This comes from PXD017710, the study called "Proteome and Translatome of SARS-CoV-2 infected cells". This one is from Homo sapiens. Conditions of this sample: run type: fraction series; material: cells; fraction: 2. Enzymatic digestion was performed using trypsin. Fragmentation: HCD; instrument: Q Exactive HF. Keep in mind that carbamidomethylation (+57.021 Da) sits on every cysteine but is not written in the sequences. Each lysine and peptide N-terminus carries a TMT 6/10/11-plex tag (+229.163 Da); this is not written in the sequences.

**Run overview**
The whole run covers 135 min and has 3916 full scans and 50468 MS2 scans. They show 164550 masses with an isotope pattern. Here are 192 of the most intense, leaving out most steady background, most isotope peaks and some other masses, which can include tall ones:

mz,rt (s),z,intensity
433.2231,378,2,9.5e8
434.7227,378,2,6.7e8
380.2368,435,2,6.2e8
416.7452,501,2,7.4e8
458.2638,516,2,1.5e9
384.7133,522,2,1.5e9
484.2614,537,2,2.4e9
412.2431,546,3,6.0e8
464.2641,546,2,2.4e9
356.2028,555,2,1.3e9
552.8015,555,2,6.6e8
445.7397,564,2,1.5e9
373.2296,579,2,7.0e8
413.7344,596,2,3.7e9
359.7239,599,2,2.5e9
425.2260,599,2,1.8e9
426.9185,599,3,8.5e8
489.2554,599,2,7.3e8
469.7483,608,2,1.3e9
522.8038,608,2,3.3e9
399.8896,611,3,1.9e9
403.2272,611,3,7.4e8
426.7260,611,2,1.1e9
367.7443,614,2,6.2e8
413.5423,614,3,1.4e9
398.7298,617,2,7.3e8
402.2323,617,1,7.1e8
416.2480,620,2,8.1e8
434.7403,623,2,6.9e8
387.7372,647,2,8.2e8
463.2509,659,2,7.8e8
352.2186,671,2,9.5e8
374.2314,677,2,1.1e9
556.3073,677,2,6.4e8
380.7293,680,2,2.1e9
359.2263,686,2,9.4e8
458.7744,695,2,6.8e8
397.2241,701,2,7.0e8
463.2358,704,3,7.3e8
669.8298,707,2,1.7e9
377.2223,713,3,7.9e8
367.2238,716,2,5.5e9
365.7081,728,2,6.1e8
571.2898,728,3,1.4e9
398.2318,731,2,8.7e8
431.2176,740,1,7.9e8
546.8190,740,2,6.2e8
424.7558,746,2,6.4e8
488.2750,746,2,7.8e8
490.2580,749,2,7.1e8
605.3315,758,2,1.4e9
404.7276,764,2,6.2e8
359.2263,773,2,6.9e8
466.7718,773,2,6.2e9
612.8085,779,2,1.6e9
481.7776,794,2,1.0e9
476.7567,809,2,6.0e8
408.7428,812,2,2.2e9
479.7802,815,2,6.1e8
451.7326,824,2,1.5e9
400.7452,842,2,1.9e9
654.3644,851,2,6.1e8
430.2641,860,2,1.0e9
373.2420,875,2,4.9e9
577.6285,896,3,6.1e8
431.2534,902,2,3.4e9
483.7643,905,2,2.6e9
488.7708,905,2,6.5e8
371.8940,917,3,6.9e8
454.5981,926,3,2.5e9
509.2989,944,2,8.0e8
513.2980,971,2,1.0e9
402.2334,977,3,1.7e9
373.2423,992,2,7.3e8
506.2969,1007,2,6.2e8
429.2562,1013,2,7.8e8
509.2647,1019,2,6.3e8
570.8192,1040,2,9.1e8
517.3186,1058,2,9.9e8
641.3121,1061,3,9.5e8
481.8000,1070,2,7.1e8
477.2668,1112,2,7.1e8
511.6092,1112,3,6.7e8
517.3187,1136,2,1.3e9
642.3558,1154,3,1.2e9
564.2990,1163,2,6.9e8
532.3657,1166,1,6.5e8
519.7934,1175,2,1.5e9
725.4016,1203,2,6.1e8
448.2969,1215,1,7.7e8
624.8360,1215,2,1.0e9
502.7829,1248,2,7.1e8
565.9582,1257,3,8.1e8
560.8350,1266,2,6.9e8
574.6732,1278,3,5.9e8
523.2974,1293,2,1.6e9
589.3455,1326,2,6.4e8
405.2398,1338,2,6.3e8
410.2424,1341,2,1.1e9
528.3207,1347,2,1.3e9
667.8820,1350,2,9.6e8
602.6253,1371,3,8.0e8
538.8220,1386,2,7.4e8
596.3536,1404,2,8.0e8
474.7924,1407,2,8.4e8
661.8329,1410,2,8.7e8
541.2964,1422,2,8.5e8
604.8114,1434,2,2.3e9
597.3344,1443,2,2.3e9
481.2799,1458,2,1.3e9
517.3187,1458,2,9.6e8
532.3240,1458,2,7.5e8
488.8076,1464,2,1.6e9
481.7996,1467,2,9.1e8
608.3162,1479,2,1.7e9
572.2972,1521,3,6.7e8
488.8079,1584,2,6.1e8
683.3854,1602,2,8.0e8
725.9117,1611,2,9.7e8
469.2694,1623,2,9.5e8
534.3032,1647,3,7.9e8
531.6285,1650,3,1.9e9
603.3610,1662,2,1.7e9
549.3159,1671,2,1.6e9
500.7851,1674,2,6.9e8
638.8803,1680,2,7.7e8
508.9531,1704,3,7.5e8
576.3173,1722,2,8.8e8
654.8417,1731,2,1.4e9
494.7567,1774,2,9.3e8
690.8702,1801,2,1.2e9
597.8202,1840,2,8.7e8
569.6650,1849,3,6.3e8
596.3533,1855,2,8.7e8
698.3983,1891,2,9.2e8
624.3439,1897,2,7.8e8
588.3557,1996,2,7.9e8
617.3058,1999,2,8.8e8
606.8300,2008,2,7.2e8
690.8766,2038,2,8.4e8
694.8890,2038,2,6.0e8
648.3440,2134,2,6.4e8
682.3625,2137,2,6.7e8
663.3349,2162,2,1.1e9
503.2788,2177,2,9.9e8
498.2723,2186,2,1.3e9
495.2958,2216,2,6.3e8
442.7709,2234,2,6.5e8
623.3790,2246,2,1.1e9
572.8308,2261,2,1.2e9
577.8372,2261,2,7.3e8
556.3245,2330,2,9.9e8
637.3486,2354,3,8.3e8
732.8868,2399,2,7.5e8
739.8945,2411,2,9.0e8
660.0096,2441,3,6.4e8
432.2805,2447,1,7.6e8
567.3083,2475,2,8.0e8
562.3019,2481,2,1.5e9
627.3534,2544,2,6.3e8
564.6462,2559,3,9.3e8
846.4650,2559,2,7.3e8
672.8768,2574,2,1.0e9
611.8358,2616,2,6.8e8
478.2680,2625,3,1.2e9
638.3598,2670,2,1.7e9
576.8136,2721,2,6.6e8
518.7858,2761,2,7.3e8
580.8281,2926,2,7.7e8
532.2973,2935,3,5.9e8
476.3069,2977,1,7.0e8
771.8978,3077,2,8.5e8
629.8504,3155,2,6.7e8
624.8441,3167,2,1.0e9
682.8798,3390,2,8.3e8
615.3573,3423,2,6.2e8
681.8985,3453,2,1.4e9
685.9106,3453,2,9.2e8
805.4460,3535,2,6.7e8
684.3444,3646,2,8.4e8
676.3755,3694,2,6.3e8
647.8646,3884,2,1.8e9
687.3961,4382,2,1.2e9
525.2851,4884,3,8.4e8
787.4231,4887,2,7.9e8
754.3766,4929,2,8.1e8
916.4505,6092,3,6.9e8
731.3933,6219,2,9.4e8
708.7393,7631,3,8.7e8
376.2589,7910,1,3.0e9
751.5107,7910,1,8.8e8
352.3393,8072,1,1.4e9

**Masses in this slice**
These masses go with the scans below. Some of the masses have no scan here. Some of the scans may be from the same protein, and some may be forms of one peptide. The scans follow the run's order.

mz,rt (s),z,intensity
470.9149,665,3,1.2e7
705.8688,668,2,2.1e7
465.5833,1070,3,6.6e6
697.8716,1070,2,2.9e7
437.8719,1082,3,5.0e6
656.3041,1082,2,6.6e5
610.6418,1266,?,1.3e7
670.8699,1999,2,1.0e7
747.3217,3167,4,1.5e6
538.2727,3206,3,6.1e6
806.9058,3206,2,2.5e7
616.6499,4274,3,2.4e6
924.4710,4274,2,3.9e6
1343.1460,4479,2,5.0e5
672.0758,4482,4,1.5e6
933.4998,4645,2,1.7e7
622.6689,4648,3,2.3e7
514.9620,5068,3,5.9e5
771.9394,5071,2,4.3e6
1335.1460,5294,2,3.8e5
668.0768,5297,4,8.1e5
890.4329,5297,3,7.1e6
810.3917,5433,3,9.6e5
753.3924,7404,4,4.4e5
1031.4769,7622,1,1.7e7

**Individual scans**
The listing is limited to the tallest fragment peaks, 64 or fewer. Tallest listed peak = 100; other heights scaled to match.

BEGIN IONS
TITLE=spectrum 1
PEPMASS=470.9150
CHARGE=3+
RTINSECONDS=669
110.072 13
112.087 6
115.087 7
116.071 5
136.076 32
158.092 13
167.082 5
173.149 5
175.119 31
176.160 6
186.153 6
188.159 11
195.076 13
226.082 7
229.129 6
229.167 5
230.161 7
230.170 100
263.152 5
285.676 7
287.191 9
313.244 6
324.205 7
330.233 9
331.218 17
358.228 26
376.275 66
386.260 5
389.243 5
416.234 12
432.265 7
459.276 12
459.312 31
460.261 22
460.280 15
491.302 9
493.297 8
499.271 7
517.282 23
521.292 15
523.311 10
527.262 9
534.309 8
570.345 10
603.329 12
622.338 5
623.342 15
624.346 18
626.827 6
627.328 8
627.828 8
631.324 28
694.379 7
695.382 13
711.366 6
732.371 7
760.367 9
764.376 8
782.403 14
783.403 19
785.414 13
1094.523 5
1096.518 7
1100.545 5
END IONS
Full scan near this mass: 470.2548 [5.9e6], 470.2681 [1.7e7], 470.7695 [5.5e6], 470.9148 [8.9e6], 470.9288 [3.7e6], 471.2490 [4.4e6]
Peak identities:
mz,ion
376.275,y1 +K
523.311,y2 +M[Oxidation]
331.218,b1 +T
460.261,b2 +E
517.282,b3 +G
631.324,b4 +N
760.367,b5 +E
459.312,y2-CH4SO
499.271,b3-H2O
432.265,a2
603.329,a4
732.371,a5
230.170,intact tag
Hits: {"TEGNEQM[Oxidation]K": "99%"}
Source protein: Small glutamine-rich tetratricopeptide repeat-containing protein alpha (SGTA, O43765)

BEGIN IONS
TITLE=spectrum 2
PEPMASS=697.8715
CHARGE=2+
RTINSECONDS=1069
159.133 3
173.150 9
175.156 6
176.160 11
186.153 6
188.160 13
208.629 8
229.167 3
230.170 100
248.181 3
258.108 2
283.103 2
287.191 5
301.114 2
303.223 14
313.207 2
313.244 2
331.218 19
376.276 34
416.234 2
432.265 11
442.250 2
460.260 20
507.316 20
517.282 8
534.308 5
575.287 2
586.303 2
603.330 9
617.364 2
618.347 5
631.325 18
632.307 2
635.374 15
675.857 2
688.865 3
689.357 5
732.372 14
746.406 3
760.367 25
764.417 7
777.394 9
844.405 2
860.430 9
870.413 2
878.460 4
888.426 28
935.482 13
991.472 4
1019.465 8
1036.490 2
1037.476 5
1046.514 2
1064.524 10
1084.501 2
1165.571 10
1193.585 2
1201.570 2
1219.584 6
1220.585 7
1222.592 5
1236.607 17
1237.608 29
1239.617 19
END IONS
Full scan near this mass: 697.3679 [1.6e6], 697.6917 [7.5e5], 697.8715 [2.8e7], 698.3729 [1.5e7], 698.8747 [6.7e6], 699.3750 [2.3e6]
Against scan 1, this peptide measures about 15.99 Da lighter. The peaks in common include that scan's b1, b2, b3, b4, b5 and y1. Moved by the same mass: scan 1's y2 to 507.316.
Peak identities:
mz,ion
376.276,y1 +K
507.316,y2 +M
635.374,y3 +Q
764.417,y4 +E
878.460,y5 +N
935.482,y6 +G
1064.524,y7 +E
331.218,b1 +T
460.260,b2 +E
517.282,b3 +G
631.325,b4 +N
760.367,b5 +E
888.426,b6 +Q
1019.465,b7 +M
617.364,y3-H2O
618.347,y3-NH3
746.406,y4-H2O
1046.514,y7-H2O
442.250,b2-H2O
870.413,b6-H2O
303.223,a1
432.265,a2
603.330,a4
732.372,a5
860.430,a6
991.472,a7
688.865,p-H2O²⁺
689.357,p-NH3²⁺
258.108,internal-EQ
283.103,internal-EGN-H2O
301.114,internal-EGN
230.170,intact tag
Hits: {"TEGNEQMK": "99%"}
Source protein: Small glutamine-rich tetratricopeptide repeat-containing protein alpha (SGTA, O43765)

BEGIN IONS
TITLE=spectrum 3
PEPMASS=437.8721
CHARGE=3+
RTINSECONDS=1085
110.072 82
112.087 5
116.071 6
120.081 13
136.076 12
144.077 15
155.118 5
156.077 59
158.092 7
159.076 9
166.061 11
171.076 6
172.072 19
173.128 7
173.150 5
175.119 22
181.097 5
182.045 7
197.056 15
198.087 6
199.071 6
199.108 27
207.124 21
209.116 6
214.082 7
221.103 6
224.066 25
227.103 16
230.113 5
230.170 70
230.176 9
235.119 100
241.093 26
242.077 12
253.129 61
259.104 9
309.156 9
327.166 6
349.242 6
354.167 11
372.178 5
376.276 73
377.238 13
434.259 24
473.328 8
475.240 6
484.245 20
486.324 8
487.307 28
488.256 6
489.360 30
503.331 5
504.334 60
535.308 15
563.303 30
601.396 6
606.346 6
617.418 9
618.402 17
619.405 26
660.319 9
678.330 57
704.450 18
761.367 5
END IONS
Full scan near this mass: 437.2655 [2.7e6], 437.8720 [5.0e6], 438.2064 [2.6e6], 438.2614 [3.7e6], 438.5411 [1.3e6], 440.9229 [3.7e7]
Peak identities:
mz,ion
156.077,y1 +H
253.129,y2 +P
377.238,b1 +F
434.259,b2 +G
563.303,b3 +E
678.330,b4 +D
235.119,y2-H2O
372.178,y3-H2O
660.319,b4-H2O
761.367,b5-CH4SO
349.242,a1
535.308,a3
110.072,immonium H
120.081,immonium F
230.170,intact tag
Hits: {"FGEDM[Oxidation]PHPH": "99%"}
Source protein: Protein deacetylase HDAC6 (HDAC6, Q9UBN7)

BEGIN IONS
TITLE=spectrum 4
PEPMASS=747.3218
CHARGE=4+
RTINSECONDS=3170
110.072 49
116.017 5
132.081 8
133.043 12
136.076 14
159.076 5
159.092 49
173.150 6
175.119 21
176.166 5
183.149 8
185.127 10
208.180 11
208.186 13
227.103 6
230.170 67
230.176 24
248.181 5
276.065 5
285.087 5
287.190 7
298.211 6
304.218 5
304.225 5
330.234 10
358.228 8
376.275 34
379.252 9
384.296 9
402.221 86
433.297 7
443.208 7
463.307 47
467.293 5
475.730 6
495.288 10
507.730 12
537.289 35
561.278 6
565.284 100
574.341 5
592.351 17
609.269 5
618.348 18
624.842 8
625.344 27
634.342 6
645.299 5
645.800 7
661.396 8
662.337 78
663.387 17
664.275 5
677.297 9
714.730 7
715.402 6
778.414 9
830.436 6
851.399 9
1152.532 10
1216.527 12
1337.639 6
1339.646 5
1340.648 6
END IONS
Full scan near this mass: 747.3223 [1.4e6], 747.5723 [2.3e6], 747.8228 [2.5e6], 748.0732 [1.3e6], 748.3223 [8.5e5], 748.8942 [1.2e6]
Peak identities:
mz,ion
376.275,y1 +K
463.307,y2 +S
592.351,y3 +E
663.387,y4 +A
778.414,y5 +D
358.228,b1 +Q
495.288,b2 +H
443.208,b5²⁺ +M[Oxidation]EN
507.730,b6²⁺ +E
1216.527,b8 +MA
677.297,b9²⁺ +H
574.341,y3-H2O
1152.532,b8-CH4SO
330.234,a1
467.293,a2
110.072,immonium H
133.043,immonium C(cam)
136.076,immonium Y
159.092,immonium W
230.170,intact tag
Hits: {"QHM[Oxidation]ENEMAHYACDCWDAESK": "98%"}
Source protein: Glycine--tRNA ligase (GARS1, P41250)

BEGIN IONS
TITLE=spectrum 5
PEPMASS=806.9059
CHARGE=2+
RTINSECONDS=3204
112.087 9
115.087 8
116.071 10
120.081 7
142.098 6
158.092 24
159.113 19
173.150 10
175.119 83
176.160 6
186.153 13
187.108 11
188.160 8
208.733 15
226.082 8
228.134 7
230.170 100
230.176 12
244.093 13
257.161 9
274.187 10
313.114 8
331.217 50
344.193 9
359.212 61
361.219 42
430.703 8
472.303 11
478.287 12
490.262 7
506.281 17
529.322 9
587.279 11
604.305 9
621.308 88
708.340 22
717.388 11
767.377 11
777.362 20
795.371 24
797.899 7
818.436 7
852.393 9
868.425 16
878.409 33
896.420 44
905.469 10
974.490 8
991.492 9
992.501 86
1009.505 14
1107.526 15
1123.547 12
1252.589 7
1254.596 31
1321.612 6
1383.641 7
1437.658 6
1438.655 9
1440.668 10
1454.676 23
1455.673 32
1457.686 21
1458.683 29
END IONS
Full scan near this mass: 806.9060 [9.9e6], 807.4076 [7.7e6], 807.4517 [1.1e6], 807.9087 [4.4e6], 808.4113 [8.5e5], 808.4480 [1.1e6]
Peak identities:
mz,ion
175.119,y1 +R
274.187,y2 +V
361.219,y3 +S
490.262,y4 +E
604.305,y5 +N
717.388,y6 +L
818.436,y7 +T
905.469,y8 +S
992.501,y9 +S
1107.526,y10 +D
1254.596,y11 +F
359.212,b1 +E
506.281,b2 +F
621.308,b3 +D
708.340,b4 +S
795.371,b5 +S
896.420,b6 +T
1009.505,b7 +L
1123.547,b8 +N
1252.589,b9 +E
158.092,y1-NH3
257.161,y2-NH3
344.193,y3-NH3
587.279,y5-NH3
974.490,y9-H2O
777.362,b5-H2O
878.409,b6-H2O
991.492,b7-H2O
1321.612,b10-H2O
331.217,a1
478.287,a2
767.377,a5
868.425,a6
797.899,p-H2O²⁺
159.113,internal-SV-CO
187.108,internal-SV
226.082,internal-NE-H2O
228.134,internal-LN
244.093,internal-NE
112.087,immonium R-NH3
120.081,immonium F
230.170,intact tag
Hits: {"EFDSSTLNESVR": "99%"}
Source protein: Protein YIPF6 (YIPF6, Q96EC8)

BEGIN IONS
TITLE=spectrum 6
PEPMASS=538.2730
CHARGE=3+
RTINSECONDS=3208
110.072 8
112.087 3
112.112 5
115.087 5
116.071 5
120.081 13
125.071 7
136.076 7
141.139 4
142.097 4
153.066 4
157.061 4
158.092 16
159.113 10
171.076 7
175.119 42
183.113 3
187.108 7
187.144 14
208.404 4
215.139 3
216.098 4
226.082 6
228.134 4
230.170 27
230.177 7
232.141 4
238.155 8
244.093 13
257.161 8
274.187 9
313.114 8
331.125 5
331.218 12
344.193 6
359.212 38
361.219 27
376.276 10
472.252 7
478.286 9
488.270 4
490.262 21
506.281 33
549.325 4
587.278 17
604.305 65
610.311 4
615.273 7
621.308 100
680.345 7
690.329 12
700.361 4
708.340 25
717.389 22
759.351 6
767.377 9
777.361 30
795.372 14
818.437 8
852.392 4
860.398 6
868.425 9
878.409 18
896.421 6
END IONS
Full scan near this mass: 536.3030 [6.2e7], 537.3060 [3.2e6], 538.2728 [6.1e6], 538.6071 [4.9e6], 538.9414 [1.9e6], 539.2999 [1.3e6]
Same neutral mass as scan 5, at another charge and at about the same time. The peaks in common include scan 5's b6, y1, y2, y3, y4, y5, y6 and y7.
Peak identities:
mz,ion
175.119,y1 +R
274.187,y2 +V
361.219,y3 +S
490.262,y4 +E
604.305,y5 +N
717.389,y6 +L
818.437,y7 +T
359.212,b1 +E
506.281,b2 +F
621.308,b3 +D
708.340,b4 +S
795.372,b5 +S
896.421,b6 +T
158.092,y1-NH3
257.161,y2-NH3
344.193,y3-NH3
472.252,y4-H2O
587.278,y5-NH3
700.361,y6-NH3
488.270,b2-H2O
690.329,b4-H2O
777.361,b5-H2O
878.409,b6-H2O
331.218,a1
478.286,a2
680.345,a4
767.377,a5
868.425,a6
159.113,internal-SV-CO
187.108,internal-SV
187.144,internal-TL-CO
215.139,internal-TL
216.098,internal-NE-CO
226.082,internal-NE-H2O
228.134,internal-LN
244.093,internal-NE
313.114,internal-NES-H2O
331.125,internal-NES
112.087,immonium R-NH3
120.081,immonium F
230.170,intact tag
Hits: {"EFDSSTLNESVR": "99%"}
Source protein: Protein YIPF6 (YIPF6, Q96EC8)

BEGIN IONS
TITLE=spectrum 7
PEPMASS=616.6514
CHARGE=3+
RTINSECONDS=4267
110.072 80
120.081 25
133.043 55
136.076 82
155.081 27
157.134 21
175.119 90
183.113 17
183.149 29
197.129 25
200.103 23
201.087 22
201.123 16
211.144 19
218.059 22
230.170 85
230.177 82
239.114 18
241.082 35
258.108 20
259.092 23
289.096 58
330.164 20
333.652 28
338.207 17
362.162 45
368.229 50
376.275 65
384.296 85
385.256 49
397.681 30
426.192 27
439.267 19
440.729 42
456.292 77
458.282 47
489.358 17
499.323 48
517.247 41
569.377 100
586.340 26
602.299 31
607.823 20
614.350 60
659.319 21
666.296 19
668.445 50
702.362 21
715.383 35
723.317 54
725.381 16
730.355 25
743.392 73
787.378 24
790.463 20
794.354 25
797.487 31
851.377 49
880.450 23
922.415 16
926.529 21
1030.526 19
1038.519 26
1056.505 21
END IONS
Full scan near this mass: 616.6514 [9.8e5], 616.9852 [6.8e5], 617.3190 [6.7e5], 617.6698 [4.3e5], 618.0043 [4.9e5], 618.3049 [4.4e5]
Peak identities:
mz,ion
175.119,y1 +R
385.256,y3 +PL
456.292,y4 +A
569.377,y5 +L
668.445,y6 +V
797.487,y7 +E
926.529,y8 +E
666.296,b4
723.317,b5 +G
794.354,b6 +A
851.377,b7 +G
922.415,b8 +A
368.229,y3-NH3
439.267,y4-NH3
602.299,b4-CH4SO
659.319,b5-CH4SO
730.355,b6-CH4SO
787.378,b7-CH4SO
200.103,internal-AGA
258.108,internal-GAE
230.170,intact tag
Hits: {"SSM[Oxidation]DGAGAEEVLAPLR": "99%"}
Source protein: Glycine--tRNA ligase (GARS1, P41250)

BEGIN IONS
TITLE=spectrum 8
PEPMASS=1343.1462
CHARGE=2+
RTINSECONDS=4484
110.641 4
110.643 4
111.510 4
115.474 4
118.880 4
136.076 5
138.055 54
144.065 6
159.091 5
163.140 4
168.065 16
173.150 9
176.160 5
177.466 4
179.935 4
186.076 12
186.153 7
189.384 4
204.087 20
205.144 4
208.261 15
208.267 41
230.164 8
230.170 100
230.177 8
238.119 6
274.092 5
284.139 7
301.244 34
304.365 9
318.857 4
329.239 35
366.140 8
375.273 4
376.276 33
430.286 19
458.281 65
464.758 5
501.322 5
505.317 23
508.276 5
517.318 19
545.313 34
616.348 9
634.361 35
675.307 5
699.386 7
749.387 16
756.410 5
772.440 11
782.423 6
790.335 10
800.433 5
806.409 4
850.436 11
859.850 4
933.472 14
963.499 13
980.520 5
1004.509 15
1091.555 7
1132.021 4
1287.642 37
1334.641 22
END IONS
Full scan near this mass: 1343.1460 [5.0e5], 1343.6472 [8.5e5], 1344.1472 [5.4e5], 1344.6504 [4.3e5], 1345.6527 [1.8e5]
Peak identities:
mz,ion
376.276,y1 +K
505.317,y2 +E
634.361,y3 +E
749.387,y4 +D
850.436,y5 +T
329.239,b1 +V
458.281,b2 +E
545.313,b3 +S
699.386,b5 +PG
800.433,b6 +T
963.499,b7 +Y
1091.555,b8 +Q
1334.641,b10 +QD
616.348,y3-H2O
933.472,y6-CH4SO
1004.509,y7-CH4SO
1287.642,y9-CH4SO
782.423,b6-H2O
301.244,a1
430.286,a2
517.318,a3
772.440,a6
284.139,internal-PW
675.307,internal-PGTYQQ
136.076,immonium Y
159.091,immonium W
230.170,intact tag
Hits: {"VESPGTYQQDPWAM[Oxidation]TDEEK": "99%"}
Source protein: AH receptor-interacting protein (AIP, O00170)

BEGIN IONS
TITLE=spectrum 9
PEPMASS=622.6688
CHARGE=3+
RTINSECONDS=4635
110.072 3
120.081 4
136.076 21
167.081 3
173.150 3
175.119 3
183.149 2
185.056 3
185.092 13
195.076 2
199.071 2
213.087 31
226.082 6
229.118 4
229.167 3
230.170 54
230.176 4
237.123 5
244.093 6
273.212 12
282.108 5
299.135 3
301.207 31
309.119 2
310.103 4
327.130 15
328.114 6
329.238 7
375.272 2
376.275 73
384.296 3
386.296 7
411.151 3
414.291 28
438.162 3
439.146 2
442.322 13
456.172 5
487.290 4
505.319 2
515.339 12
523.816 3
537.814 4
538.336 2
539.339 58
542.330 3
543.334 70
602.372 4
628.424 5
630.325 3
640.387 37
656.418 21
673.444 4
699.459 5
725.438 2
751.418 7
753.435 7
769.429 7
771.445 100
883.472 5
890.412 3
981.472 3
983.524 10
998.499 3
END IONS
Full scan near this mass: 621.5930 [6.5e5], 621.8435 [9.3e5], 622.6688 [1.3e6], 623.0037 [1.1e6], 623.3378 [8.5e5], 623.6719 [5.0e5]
Peak identities:
mz,ion
376.275,y1 +K
539.339,y2 +Y
640.387,y3 +T
769.429,y4 +E
883.472,y5 +N
998.499,y6 +D
301.207,b1 +A
414.291,b2 +L
543.334,b3 +E
656.418,b4 +L
771.445,b5 +D
983.524,b7 +PD
751.418,y4-H2O
981.472,y6-NH3
753.435,b5-H2O
273.212,a1
386.296,a2
515.339,a3
628.424,a4
185.092,internal-DP-CO
213.087,internal-DP
226.082,internal-NE-H2O
229.118,internal-LD
244.093,internal-NE
327.130,internal-PDN
328.114,internal-DPD
456.172,internal-PDNE
136.076,immonium Y
230.170,intact tag
Hits: {"ALELDPDNETYK": "99%"}
Source protein: Small glutamine-rich tetratricopeptide repeat-containing protein alpha (SGTA, O43765)

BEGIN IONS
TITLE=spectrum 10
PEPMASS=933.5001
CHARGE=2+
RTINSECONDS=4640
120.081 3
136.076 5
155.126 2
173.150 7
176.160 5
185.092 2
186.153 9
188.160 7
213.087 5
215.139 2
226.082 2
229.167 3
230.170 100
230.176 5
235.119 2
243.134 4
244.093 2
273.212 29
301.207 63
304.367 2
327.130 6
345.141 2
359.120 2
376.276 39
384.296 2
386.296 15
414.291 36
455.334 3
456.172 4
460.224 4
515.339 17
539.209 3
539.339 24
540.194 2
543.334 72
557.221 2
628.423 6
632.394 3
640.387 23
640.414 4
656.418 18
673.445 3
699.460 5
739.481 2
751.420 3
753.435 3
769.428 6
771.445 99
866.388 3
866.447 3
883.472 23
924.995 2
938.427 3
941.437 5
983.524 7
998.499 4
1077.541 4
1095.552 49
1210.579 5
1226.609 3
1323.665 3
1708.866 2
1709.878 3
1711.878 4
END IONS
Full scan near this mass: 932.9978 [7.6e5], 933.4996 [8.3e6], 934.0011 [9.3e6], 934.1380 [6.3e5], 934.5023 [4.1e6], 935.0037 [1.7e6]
The same neutral mass as scan 9, at another charge and at about the same time. The peaks in common include that scan's b5, b7, y1, y2, y3, y4, y5 and y6.
Peak identities:
mz,ion
376.276,y1 +K
539.339,y2 +Y
640.387,y3 +T
769.428,y4 +E
883.472,y5 +N
998.499,y6 +D
1095.552,y7 +P
1210.579,y8 +D
1323.665,y9 +L
301.207,b1 +A
414.291,b2 +L
543.334,b3 +E
656.418,b4 +L
771.445,b5 +D
983.524,b7 +PD
1226.609,b9 +NE
751.420,y4-H2O
866.447,y5-NH3
1077.541,y7-H2O
753.435,b5-H2O
273.212,a1
386.296,a2
515.339,a3
628.423,a4
185.092,internal-DP-CO
213.087,internal-DP
215.139,internal-LE-CO
226.082,internal-NE-H2O
243.134,internal-LE
244.093,internal-NE
327.130,internal-PDN
345.141,internal-NET
359.120,internal-DNE
456.172,internal-PDNE
557.221,internal-PDNET
136.076,immonium Y
230.170,intact tag
Hits: {"ALELDPDNETYK": "99%"}
Source protein: Small glutamine-rich tetratricopeptide repeat-containing protein alpha (SGTA, O43765)

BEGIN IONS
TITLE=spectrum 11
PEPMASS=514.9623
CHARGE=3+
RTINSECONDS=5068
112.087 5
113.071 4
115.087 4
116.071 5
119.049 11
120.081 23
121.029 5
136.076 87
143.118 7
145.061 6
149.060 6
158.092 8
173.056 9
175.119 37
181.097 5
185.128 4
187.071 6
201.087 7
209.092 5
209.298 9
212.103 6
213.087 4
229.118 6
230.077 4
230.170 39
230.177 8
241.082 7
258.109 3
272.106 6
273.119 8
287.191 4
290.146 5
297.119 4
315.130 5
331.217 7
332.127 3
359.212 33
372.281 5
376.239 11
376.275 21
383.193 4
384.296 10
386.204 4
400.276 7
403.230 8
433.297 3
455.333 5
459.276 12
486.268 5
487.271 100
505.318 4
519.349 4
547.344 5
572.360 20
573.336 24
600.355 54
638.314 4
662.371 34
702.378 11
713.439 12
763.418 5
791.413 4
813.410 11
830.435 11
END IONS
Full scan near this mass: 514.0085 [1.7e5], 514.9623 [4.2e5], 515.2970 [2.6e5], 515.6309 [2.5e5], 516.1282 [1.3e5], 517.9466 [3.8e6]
Peak identities:
mz,ion
175.119,y1 +R
290.146,y2 +D
403.230,y3 +L
573.336,y5 +GL
702.378,y6 +E
830.435,y7 +Q
359.212,b1 +E
487.271,b2 +Q
600.355,b3 +L
713.439,b4 +I
158.092,y1-NH3
273.119,y2-NH3
386.204,y3-NH3
813.410,y7-NH3
331.217,a1
459.276,a2
572.360,a3
187.071,internal-EG
229.118,internal-LD
258.109,internal-QE
297.119,internal-QEG-H2O
315.130,internal-QEG
112.087,immonium R-NH3
230.170,intact tag
Hits: {"EQLIQEGLLDR": "99%"}
Source protein: Protein deacetylase HDAC6 (HDAC6, Q9UBN7)

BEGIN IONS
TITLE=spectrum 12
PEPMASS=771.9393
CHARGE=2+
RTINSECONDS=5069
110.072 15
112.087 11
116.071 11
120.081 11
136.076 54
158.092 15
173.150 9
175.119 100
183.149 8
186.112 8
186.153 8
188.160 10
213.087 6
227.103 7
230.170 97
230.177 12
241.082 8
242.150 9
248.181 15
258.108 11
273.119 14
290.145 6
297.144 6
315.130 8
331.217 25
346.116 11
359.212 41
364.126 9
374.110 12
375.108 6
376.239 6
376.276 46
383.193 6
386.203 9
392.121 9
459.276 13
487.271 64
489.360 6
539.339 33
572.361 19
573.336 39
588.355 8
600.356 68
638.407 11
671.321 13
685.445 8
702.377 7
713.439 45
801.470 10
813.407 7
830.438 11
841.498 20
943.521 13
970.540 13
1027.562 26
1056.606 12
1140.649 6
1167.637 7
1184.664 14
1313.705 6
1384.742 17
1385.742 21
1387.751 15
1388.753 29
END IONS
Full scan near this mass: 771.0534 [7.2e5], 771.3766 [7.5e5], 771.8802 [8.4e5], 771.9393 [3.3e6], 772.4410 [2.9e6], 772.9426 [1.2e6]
The same neutral mass as scan 11, in a different charge state and at about the same time. Recurring here: scan 11's b2, b3, b4, y1, y2, y5, y6 and y7.
Peak identities:
mz,ion
175.119,y1 +R
290.145,y2 +D
573.336,y5 +GLL
702.377,y6 +E
830.438,y7 +Q
943.521,y8 +I
1056.606,y9 +L
1184.664,y10 +Q
359.212,b1 +E
487.271,b2 +Q
600.356,b3 +L
713.439,b4 +I
841.498,b5 +Q
970.540,b6 +E
1027.562,b7 +G
1140.649,b8 +L
158.092,y1-NH3
273.119,y2-NH3
386.203,y3-NH3
813.407,y7-NH3
1167.637,y10-NH3
331.217,a1
459.276,a2
572.361,a3
685.445,a4
242.150,internal-QL
258.108,internal-QE
315.130,internal-QEG
112.087,immonium R-NH3
230.170,intact tag
Hits: {"EQLIQEGLLDR": "99%"}
Source protein: Protein deacetylase HDAC6 (HDAC6, Q9UBN7)

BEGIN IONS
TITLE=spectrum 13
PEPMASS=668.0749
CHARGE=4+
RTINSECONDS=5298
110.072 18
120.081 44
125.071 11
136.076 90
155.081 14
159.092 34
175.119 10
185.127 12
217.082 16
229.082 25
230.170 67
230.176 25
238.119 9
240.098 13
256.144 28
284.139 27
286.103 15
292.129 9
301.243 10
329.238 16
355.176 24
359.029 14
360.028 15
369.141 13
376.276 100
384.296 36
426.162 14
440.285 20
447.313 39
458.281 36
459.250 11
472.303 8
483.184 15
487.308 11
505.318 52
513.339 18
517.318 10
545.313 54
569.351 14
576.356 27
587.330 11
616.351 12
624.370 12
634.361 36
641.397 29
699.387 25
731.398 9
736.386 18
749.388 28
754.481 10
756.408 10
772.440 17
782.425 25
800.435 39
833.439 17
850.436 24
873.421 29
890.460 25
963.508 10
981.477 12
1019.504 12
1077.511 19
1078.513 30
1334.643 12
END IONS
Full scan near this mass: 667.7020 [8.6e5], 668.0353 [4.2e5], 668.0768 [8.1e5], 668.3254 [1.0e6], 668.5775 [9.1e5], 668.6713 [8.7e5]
Against scan 8, the neutral mass is about 16.01 Da lighter. The peaks in common include scan 8's b6, b7, b10, y1, y2, y3, y4 and y5.
Peak identities:
mz,ion
376.276,y1 +K
505.318,y2 +E
634.361,y3 +E
749.388,y4 +D
850.436,y5 +T
981.477,y6 +M
329.238,b1 +V
458.281,b2 +E
545.313,b3 +S
699.387,b5 +PG
800.435,b6 +T
963.508,b7 +Y
1334.643,b10 +QQD
487.308,y2-H2O
616.351,y3-H2O
782.425,b6-H2O
301.243,a1
517.318,a3
772.440,a6
155.081,internal-PG
217.082,internal-ES
256.144,internal-PW-CO
284.139,internal-PW
292.129,internal-YQ
355.176,internal-PWA
136.076,immonium Y
159.092,immonium W
230.170,intact tag
Hits: {"VESPGTYQQDPWAMTDEEK": "99%"}
Source protein: AH receptor-interacting protein (AIP, O00170)

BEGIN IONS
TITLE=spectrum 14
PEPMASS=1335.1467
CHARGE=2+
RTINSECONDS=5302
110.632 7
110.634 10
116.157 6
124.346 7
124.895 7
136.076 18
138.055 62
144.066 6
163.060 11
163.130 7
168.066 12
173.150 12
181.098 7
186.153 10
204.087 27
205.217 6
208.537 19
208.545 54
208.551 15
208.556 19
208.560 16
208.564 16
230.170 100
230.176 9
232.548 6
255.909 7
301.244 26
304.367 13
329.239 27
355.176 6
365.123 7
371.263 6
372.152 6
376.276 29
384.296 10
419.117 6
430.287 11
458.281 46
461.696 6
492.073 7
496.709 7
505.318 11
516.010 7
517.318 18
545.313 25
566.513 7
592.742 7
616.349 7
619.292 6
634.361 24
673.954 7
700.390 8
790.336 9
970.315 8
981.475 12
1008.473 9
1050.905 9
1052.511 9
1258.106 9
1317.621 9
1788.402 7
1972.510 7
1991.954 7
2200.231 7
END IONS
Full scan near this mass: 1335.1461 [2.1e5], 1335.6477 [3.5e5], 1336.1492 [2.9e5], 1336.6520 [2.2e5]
The same neutral mass as scan 13, at another charge and at about the same time. The peaks in common include that scan's b1, b2, b3, y1, y2, y3 and y6.
Peak identities:
mz,ion
376.276,y1 +K
505.318,y2 +E
634.361,y3 +E
981.475,y6 +MTD
1052.511,y7 +A
329.239,b1 +V
458.281,b2 +E
545.313,b3 +S
616.349,y3-H2O
1317.621,b10-NH3
301.244,a1
430.287,a2
517.318,a3
355.176,internal-PWA
372.152,internal-QQD
136.076,immonium Y
230.170,intact tag
Hits: {"VESPGTYQQDPWAMTDEEK": "90%"}
Source protein: AH receptor-interacting protein (AIP, O00170)

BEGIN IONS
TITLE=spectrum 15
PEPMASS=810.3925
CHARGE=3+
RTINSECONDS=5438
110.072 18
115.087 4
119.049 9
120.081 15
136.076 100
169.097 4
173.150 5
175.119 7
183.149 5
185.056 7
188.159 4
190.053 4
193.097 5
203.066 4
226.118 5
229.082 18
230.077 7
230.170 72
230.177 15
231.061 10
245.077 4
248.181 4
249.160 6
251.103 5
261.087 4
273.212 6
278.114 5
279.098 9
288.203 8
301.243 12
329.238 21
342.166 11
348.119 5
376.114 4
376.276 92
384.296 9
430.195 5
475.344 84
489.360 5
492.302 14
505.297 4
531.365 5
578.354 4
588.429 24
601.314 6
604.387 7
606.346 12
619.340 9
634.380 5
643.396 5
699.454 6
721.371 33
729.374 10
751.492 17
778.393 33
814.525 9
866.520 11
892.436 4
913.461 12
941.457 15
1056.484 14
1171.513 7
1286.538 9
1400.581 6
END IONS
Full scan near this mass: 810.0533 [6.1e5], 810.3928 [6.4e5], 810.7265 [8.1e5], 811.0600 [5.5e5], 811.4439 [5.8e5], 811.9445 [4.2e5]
Peak identities:
mz,ion
376.276,y1 +K
475.344,y2 +V
588.429,y3 +I
751.492,y4 +Y
866.520,y5 +D
329.238,b1 +V
492.302,b2 +Y
606.346,b3 +N
721.371,b4 +D
778.393,b5 +G
941.457,b6 +Y
1056.484,b7 +D
1171.513,b8 +D
1286.538,b9 +D
1400.581,b10 +N
301.243,a1
578.354,a3
913.461,a6
203.066,internal-DD-CO
230.077,internal-ND
231.061,internal-DD
251.103,internal-YD-CO
278.114,internal-YN
279.098,internal-YD
136.076,immonium Y
230.170,intact tag
Hits: {"VYNDGYDDDNYDYIVK": "99%"}
Source protein: Dual specificity tyrosine-phosphorylation-regulated kinase 1A (DYRK1A, Q13627)

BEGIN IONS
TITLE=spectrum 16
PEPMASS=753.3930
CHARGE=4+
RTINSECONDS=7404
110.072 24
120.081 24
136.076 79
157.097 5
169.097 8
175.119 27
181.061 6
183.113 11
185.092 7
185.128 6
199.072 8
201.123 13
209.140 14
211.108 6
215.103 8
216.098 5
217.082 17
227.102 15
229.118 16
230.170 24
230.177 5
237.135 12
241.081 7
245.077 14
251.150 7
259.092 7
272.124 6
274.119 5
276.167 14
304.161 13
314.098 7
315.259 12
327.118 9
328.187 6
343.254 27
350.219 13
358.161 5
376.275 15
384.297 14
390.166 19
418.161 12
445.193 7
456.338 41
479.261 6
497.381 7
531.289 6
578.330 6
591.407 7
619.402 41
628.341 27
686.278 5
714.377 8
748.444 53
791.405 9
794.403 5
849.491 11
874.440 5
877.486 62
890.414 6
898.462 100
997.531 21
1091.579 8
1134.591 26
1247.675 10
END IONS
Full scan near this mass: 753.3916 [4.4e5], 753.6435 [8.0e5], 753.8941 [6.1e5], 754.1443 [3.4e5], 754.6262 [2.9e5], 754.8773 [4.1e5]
Peak identities:
mz,ion
175.119,y1 +R
304.161,y2 +E
714.377,y6
898.462,y8 +PS
997.531,y9 +V
1134.591,y10 +H
1247.675,y11 +I
343.254,b1 +I
456.338,b2 +L
619.402,b3 +Y
748.444,b4 +E
877.486,b5 +E
1091.579,b7 +VD
315.259,a1
591.407,a3
849.491,a5
157.097,internal-PS-CO
169.097,internal-PA
185.092,internal-PS
185.128,internal-AL
199.072,internal-ES-H2O
201.123,internal-EV-CO
209.140,internal-HV-CO
211.108,internal-EV-H2O
215.103,internal-VD
217.082,internal-ES
229.118,internal-EV
237.135,internal-HV
241.081,internal-EE-H2O
245.077,internal-DE
251.150,internal-IH
259.092,internal-EE
328.187,internal-VEV
350.219,internal-VIH
358.161,internal-EEV
445.193,internal-ESEV
479.261,internal-EVIH
110.072,immonium H
136.076,immonium Y
230.170,intact tag
Hits: {"ILYEEVDESEVEVIHVPSPALEER": "99%"}
Source protein: Dipeptidyl peptidase 9 (DPP9, Q86TI2)

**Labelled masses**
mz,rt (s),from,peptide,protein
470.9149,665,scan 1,TEGNEQM[Oxidation]K,SGTA
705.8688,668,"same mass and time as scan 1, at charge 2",TEGNEQM[Oxidation]K,SGTA
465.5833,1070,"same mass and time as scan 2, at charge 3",TEGNEQMK,SGTA
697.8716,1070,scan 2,TEGNEQMK,SGTA
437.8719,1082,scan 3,FGEDM[Oxidation]PHPH,HDAC6
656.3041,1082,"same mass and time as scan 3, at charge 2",FGEDM[Oxidation]PHPH,HDAC6
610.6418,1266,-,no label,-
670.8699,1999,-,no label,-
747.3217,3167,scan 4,QHM[Oxidation]ENEMAHYACDCWDAESK,GARS1
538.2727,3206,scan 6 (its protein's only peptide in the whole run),EFDSSTLNESVR,YIPF6 (rests on one peptide)
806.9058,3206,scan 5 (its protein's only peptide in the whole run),EFDSSTLNESVR,YIPF6 (rests on one peptide)
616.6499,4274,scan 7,SSM[Oxidation]DGAGAEEVLAPLR,GARS1
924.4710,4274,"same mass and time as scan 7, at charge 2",SSM[Oxidation]DGAGAEEVLAPLR,GARS1
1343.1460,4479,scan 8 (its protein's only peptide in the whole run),VESPGTYQQDPWAM[Oxidation]TDEEK,AIP (rests on one peptide)
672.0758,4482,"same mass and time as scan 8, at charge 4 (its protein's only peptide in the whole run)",VESPGTYQQDPWAM[Oxidation]TDEEK,AIP (rests on one peptide)
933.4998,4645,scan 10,ALELDPDNETYK,SGTA
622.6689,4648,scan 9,ALELDPDNETYK,SGTA
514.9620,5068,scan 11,EQLIQEGLLDR,HDAC6
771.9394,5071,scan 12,EQLIQEGLLDR,HDAC6
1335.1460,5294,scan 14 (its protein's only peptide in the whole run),VESPGTYQQDPWAMTDEEK,AIP (rests on one peptide)
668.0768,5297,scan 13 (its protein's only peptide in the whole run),VESPGTYQQDPWAMTDEEK,AIP (rests on one peptide)
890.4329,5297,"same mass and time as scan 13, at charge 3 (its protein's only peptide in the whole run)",VESPGTYQQDPWAMTDEEK,AIP (rests on one peptide)
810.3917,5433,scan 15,VYNDGYDDDNYDYIVK,DYRK1A
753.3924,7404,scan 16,ILYEEVDESEVEVIHVPSPALEER,DPP9
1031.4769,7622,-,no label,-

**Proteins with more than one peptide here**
- Scans 1, 2, 9 and 10: 2 peptides of Small glutamine-rich tetratricopeptide repeat-containing protein alpha (SGTA, O43765). These scans cover residues 96-103 and 185-196 of its 313 residues.
- Scans 3, 11 and 12: 2 peptides of Protein deacetylase HDAC6 (HDAC6, Q9UBN7). These scans cover residues 117-127 and 1207-1215 of its 1215 residues.
- Scans 4 and 7: 2 peptides of Glycine--tRNA ligase (GARS1, P41250). These scans cover residues 53-68 and 431-450 of its 739 residues.